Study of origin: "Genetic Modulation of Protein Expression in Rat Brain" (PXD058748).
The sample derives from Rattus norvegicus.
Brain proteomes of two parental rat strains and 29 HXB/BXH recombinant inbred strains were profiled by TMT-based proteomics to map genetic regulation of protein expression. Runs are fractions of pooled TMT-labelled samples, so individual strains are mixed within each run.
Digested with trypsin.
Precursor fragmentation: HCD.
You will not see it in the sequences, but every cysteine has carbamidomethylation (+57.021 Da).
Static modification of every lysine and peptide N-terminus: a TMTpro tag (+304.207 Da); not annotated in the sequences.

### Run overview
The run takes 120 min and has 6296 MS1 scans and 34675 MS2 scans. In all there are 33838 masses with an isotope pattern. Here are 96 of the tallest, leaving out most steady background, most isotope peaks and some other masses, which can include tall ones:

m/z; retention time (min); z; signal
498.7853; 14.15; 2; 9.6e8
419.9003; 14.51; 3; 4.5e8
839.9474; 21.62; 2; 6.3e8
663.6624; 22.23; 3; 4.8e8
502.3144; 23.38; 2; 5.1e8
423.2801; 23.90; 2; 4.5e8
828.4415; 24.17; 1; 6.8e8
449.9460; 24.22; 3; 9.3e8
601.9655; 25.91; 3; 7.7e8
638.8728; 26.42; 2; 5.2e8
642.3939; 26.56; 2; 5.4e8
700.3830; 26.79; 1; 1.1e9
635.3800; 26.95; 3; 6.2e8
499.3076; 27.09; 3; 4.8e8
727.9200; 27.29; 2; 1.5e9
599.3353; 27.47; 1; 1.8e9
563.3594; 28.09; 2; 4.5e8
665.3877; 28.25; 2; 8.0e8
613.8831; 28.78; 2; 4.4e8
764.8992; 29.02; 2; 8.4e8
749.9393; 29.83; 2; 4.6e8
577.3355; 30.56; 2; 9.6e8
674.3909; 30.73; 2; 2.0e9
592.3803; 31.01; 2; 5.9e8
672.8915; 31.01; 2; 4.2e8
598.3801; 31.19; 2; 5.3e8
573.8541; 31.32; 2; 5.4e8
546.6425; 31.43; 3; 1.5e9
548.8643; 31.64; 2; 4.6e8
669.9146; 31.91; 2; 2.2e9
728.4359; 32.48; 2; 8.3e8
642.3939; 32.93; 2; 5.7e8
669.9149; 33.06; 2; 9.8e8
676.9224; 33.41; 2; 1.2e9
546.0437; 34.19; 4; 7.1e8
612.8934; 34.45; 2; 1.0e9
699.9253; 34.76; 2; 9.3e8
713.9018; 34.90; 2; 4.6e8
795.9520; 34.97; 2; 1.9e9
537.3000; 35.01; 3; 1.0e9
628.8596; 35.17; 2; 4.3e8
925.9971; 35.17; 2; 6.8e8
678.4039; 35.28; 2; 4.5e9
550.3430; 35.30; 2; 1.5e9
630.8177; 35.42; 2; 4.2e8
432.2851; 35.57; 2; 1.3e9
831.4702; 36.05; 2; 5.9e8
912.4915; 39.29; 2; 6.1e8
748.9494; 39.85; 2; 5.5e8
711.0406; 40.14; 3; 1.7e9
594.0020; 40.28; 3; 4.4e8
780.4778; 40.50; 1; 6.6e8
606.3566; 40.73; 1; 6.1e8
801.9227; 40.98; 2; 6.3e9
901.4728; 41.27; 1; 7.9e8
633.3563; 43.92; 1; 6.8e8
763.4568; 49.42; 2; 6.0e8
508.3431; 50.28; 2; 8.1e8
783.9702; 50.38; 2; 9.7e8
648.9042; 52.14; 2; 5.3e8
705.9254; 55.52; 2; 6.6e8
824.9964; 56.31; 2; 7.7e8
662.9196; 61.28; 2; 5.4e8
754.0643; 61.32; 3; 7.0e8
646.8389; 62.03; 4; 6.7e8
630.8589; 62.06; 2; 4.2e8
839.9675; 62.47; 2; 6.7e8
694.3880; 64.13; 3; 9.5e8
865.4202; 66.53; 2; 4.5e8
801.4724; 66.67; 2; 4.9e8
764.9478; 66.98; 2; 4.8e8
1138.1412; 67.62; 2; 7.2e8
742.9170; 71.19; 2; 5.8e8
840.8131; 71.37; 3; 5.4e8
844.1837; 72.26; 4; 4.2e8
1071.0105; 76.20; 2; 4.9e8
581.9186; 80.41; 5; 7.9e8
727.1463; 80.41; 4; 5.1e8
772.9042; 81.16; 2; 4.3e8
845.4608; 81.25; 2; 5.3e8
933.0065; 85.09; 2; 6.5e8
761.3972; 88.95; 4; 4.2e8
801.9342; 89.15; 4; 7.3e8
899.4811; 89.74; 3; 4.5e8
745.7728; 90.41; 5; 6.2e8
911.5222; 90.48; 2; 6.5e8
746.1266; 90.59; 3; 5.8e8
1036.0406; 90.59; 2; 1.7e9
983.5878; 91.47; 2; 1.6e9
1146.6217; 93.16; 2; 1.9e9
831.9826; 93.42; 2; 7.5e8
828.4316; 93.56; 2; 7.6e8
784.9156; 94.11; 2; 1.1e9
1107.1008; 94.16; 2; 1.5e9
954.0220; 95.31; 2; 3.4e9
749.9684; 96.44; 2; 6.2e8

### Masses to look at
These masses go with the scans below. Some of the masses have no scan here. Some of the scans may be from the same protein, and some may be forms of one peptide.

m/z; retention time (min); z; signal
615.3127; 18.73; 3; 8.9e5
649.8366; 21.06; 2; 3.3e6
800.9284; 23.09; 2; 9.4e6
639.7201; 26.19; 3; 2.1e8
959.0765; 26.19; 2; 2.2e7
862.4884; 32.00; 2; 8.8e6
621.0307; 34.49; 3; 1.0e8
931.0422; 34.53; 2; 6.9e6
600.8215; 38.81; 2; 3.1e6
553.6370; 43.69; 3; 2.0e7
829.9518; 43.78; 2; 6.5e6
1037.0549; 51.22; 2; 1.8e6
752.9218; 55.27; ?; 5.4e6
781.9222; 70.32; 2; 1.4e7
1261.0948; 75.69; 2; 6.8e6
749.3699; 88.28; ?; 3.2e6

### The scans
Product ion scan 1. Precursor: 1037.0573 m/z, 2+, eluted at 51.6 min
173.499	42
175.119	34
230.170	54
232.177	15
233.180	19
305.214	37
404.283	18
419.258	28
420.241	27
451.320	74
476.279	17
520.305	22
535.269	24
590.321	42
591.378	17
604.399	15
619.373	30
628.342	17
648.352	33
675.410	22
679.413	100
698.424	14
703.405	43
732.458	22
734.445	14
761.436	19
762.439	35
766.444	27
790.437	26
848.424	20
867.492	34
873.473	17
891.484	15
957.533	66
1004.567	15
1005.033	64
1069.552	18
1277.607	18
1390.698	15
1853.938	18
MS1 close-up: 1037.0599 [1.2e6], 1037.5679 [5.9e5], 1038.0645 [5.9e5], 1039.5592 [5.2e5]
Matched peaks:
451.320 y1
679.413 y3
766.444 y4
867.492 y5
1069.552 y7
476.279 b2
590.321 b3
703.405 b4
790.437 b5
891.484 b6
1004.567 b7
873.473 b6-H2O
675.410 a4
762.439 a5
305.214 tag ion
Candidate: GNNLSTISDTSPMK (very high)
From: Voltage-dependent P/Q-type calcium channel subunit alpha-1A (Cacna1a, P54282)

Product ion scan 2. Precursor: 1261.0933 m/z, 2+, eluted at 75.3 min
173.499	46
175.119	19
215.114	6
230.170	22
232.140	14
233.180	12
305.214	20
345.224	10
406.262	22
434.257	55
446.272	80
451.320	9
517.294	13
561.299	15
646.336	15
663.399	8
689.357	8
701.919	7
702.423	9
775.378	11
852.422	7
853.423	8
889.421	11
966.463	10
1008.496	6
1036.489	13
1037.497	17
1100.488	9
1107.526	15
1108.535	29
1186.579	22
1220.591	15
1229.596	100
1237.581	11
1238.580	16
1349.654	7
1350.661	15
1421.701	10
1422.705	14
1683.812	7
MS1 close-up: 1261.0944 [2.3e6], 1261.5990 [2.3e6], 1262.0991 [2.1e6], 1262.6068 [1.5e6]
Matched peaks:
175.119 y1
232.140 y2
345.224 y3
446.272 y4
561.299 y5
689.357 y6
852.422 y7
966.463 y8
1037.497 y9
1108.535 y10
1237.581 y11
1350.661 y12
1421.701 y13
434.257 b1
1100.488 b6
215.114 y2-NH3
517.294 b2-CH4SO
646.336 b3-CH4SO
775.378 b4-CH4SO
889.421 b5-CH4SO
1036.489 b6-CH4SO
1107.526 b7-CH4SO
1349.654 b9-CH4SO
406.262 a1
305.214 tag ion
853.423 y7 iso1
1238.580 y11 iso1
1422.705 y13 iso1
Candidate: EM[Oxidation]EENFALEAANYQDTIGR (very high)
From: Vimentin (Vim, P31000)

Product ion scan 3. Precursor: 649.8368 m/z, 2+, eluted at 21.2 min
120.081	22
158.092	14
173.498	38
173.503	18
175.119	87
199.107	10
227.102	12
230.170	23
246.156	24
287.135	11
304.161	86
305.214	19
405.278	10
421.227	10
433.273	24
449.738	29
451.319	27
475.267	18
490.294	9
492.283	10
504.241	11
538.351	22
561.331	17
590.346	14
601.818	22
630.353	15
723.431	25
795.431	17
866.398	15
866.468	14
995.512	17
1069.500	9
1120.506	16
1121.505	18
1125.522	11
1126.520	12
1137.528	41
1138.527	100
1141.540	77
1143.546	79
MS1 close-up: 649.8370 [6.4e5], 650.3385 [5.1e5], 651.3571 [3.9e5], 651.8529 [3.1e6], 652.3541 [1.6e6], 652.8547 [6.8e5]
Matched peaks:
175.119 y1
304.161 y2
504.241 y4
866.398 y8
433.273 b1
490.294 b2
561.331 b3
795.431 b5
866.468 b6
995.512 b7
158.092 y1-NH3
287.135 y2-NH3
630.353 b4-H2O
405.278 a1
120.081 immonium F
305.214 tag ion
Candidate: QGASFAEER (very high)
From: ProSAPiP1 protein, isoform CRA_a (Prosapip1, A6HQA3)

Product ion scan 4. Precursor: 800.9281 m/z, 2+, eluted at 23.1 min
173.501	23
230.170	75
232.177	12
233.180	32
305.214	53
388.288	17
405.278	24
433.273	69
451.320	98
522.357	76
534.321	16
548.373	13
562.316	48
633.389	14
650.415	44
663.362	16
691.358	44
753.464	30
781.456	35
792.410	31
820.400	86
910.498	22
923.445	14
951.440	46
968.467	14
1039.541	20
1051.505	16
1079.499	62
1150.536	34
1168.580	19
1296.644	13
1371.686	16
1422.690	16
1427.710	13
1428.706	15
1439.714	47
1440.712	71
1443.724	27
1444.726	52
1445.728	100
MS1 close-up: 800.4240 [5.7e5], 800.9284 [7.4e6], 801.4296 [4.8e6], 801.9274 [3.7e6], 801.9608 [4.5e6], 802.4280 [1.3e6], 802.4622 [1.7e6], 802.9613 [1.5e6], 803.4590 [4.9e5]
Matched peaks:
451.320 y1
522.357 y2
650.415 y3
781.456 y4
910.498 y5
1039.541 y6
1168.580 y7
433.273 b1
562.316 b2
691.358 b3
820.400 b4
951.440 b5
1079.499 b6
1150.536 b7
633.389 y3-NH3
405.278 a1
534.321 a2
663.362 a3
923.445 a5
1051.505 a6
792.410 parent-NH3 2+
305.214 tag ion
Candidate: QEEEMQAK (very high)
From: Myosin heavy chain 11 (Myh11, A0A8I5ZNN9)

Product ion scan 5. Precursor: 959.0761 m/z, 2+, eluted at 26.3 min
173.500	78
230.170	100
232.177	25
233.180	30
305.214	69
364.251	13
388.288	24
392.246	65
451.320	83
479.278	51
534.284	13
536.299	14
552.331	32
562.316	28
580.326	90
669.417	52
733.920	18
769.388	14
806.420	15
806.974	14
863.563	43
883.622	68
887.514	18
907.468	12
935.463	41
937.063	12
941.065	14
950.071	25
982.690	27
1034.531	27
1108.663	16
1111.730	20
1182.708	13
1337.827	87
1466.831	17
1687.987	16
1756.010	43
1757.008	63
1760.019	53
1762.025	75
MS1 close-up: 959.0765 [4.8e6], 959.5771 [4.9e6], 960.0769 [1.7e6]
Matched peaks:
451.320 y1
883.622 y2
982.690 y3
1111.730 y4
1337.827 y6
669.417 y6 2+
392.246 b1
479.278 b2
580.326 b3
806.420 b5
935.463 b6
1034.531 b7
1466.831 b8
733.920 b8 2+
562.316 b3-H2O
364.251 a1
552.331 a3
907.468 a6
950.071 parent-H2O 2+
887.514 internal PEEVK
305.214 tag ion
Candidate: SSTPEEVKK (very high)
From: Cofilin-1 (Cfl1, P45592)

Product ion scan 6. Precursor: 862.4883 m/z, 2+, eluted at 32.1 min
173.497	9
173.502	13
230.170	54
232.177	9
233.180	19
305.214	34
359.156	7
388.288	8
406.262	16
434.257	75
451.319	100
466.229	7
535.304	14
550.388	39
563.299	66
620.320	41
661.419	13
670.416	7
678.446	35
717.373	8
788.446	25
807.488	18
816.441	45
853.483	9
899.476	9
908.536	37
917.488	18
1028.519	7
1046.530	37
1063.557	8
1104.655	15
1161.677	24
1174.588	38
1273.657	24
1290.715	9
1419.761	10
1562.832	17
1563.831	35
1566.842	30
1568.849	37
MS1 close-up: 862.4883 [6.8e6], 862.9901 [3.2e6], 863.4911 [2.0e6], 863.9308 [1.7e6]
Matched peaks:
451.319 y1
550.388 y2
678.446 y3
807.488 y4
908.536 y5
1104.655 y7
1161.677 y8
1290.715 y9
434.257 b1
563.299 b2
620.320 b3
717.373 b4
816.441 b5
917.488 b6
1046.530 b7
1174.588 b8
1273.657 b9
661.419 y3-NH3
899.476 b6-H2O
1028.519 b7-H2O
406.262 a1
535.304 a2
788.446 a5
853.483 parent-H2O 2+
359.156 internal TEQ
305.214 tag ion
Candidate: EEGPVTEQVK (very high)
From: Ataxin 2-like (Atxn2l, A0A0G2JYE0)

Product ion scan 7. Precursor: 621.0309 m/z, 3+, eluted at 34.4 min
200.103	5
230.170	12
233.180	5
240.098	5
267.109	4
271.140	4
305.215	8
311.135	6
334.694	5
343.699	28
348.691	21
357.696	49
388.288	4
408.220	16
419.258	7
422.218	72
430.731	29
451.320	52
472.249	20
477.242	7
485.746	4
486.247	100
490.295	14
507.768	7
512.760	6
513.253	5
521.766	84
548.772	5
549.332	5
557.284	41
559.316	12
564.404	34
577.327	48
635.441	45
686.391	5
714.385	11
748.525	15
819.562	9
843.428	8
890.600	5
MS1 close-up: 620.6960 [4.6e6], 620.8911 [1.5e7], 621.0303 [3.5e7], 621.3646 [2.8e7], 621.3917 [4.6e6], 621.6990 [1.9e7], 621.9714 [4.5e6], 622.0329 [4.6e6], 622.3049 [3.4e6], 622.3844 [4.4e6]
Matched peaks:
451.320 y1
564.404 y2
635.441 y3
748.525 y4
819.562 y5
890.600 y6
419.258 b1
490.295 b2
577.327 b3
714.385 b4
357.696 b4 2+
843.428 b5
422.218 b5 2+
486.247 b6 2+
521.766 b7 2+
557.284 b8 2+
559.316 b3-H2O
348.691 b4-H2O 2+
477.242 b6-H2O 2+
512.760 b7-H2O 2+
513.253 b7-NH3 2+
548.772 b8-NH3 2+
549.332 a3
686.391 a4
200.103 internal QA
267.109 internal HE
271.140 internal QAA
305.215 tag ion
Candidate: NASHEQAAIALK (very high)
From: Disks large homolog 4 (Dlg4, P31016)

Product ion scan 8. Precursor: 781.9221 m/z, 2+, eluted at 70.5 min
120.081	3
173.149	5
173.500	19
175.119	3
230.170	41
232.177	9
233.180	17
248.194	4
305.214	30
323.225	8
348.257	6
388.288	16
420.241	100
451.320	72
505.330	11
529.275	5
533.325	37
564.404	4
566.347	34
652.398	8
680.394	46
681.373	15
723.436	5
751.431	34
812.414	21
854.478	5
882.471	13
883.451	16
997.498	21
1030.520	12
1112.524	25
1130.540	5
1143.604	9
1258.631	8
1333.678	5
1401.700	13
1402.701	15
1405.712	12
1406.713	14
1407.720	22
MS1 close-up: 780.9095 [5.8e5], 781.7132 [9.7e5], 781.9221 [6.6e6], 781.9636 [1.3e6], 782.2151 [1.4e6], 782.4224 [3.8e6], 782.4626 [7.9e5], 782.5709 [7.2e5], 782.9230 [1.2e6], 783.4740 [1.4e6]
Matched peaks:
451.320 y1
566.347 y2
681.373 y3
812.414 y4
883.451 y5
1030.520 y6
1143.604 y7
420.241 b1
533.325 b2
680.394 b3
751.431 b4
882.471 b5
997.498 b6
1112.524 b7
505.330 a2
652.398 a3
723.436 a4
854.478 a5
120.081 immonium F
305.214 tag ion
Candidate: DIFAMDDK (very high)
From: Succinate--CoA ligase [GDP-forming] subunit beta, mitochondrial (Suclg2, A0A8I6AHY6)

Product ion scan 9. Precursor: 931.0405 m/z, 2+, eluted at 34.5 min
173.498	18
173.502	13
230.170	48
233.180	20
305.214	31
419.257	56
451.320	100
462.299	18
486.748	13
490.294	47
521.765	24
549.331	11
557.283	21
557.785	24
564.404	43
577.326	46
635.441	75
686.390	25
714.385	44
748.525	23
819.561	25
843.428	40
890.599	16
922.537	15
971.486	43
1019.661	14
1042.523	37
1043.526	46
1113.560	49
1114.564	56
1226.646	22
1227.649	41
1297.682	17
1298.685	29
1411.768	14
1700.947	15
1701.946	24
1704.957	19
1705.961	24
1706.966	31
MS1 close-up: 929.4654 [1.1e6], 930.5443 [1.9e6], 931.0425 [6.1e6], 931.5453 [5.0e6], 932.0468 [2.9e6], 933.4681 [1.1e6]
Same neutral mass as scan 7, in a different charge state and at about the same time. The peaks in common include that scan's b7 2+, b8 2+, y1, y2, y3, y4, y5 and y6.
Matched peaks:
451.320 y1
564.404 y2
635.441 y3
748.525 y4
819.561 y5
890.599 y6
419.257 b1
490.294 b2
577.326 b3
714.385 b4
843.428 b5
971.486 b6
1042.523 b7
521.765 b7 2+
1113.560 b8
557.283 b8 2+
1226.646 b9
1297.682 b10
462.299 a2
549.331 a3
686.390 a4
922.537 parent-NH3 2+
305.214 tag ion
557.785 b8 2+ iso1
1043.526 b7 iso1
1114.564 b8 iso1
Candidate: NASHEQAAIALK (very high)
From: Disks large homolog 4 (Dlg4, P31016)

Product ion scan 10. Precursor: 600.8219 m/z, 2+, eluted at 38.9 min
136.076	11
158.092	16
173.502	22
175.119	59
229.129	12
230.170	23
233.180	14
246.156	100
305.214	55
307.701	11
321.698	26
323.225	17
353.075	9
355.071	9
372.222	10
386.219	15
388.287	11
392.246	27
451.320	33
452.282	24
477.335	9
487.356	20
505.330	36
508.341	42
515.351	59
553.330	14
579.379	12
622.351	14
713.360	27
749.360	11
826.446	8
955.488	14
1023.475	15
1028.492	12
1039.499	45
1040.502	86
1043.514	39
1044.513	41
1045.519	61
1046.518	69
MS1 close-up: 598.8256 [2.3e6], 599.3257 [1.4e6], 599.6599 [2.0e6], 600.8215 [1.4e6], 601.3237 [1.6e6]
Matched peaks:
175.119 y1
246.156 y2
749.360 y6
452.282 b1
553.330 b2
713.360 b3
826.446 b4
955.488 b5
158.092 y1-NH3
229.129 y2-NH3
305.214 tag ion
Candidate: FTCIEAR (very high)
From: Glycine receptor subunit alpha-1 (Glra1, P07727)

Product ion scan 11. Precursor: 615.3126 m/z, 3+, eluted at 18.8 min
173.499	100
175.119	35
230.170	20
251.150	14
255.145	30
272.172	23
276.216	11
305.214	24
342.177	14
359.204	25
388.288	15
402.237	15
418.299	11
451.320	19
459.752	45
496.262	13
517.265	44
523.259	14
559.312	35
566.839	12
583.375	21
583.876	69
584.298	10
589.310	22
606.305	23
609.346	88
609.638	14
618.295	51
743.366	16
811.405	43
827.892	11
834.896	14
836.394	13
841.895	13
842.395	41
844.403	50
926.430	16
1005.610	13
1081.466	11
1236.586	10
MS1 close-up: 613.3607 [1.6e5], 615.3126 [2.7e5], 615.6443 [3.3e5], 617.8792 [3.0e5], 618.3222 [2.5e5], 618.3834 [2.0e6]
Matched peaks:
175.119 y1
272.172 y2
359.204 y3
496.262 y4
609.346 y5
811.405 y7
926.430 y8
418.299 b1
402.237 b4 2+
459.752 b5 2+
517.265 b6 2+
618.295 b8 2+
743.366 b10 2+
255.145 y2-NH3
342.177 y3-NH3
609.638 parent-NH3 3+
251.150 internal LH
305.214 tag ion
Candidate: LNRDDDSDLHSPR (very high)
From: RCG57450 (rCG_57450, A6JH59)

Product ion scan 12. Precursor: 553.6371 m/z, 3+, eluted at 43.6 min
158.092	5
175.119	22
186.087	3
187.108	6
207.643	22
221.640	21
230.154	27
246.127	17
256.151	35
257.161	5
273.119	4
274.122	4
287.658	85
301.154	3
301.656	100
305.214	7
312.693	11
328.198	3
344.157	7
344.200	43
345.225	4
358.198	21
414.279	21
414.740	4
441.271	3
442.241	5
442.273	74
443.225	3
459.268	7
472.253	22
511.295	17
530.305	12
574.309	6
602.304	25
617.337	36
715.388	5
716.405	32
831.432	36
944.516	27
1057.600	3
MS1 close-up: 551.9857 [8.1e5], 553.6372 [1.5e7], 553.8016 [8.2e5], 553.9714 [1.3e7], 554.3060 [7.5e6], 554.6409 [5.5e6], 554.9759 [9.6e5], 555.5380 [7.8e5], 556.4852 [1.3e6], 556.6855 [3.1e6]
Matched peaks:
175.119 y1
345.225 y3
459.268 y4
530.305 y5
617.337 y6
716.405 y7
831.432 y8
944.516 y9
1057.600 y10
442.273 b1
221.640 b1 2+
602.304 b2
301.656 b2 2+
715.388 b3
358.198 b3 2+
414.740 b4 2+
472.253 b5 2+
158.092 y1-NH3
257.161 y2-NH3
328.198 y3-NH3
442.241 y4-NH3
414.279 a1
574.309 a2
186.087 internal AN
187.108 internal VS
246.127 internal CI-CO
273.119 internal SAN
274.122 internal CI
344.157 internal SANA
441.271 internal ILDV
305.214 tag ion
Candidate: HCILDVSANAVR (very high)
From: Disks large homolog 4 (Dlg4, P31016)

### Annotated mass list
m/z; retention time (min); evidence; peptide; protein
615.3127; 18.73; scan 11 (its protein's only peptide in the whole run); LNRDDDSDLHSPR; RCG57450 (A6JH59) (rests on one peptide)
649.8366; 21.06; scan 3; QGASFAEER; Prosapip1
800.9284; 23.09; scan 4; QEEEMQAK; Myh11
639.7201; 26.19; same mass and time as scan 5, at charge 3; SSTPEEVKK; Cfl1
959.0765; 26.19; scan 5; SSTPEEVKK; Cfl1
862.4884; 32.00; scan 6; EEGPVTEQVK; Atxn2l
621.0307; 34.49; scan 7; NASHEQAAIALK; Dlg4
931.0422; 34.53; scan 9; NASHEQAAIALK; Dlg4
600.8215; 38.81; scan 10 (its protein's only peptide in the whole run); FTCIEAR; Glra1 (rests on one peptide)
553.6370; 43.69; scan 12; HCILDVSANAVR; Dlg4
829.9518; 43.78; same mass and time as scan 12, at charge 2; HCILDVSANAVR; Dlg4
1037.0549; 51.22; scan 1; GNNLSTISDTSPMK; Cacna1a
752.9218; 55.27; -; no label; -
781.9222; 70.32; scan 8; DIFAMDDK; Suclg2
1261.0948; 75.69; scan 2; EM[Oxidation]EENFALEAANYQDTIGR; Vim
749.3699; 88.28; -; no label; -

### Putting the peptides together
- Scans 7, 9 and 12: 2 peptides of Disks large homolog 4 (Dlg4, P31016). These scans cover residues 369-380 and 625-636 of its 724 residues.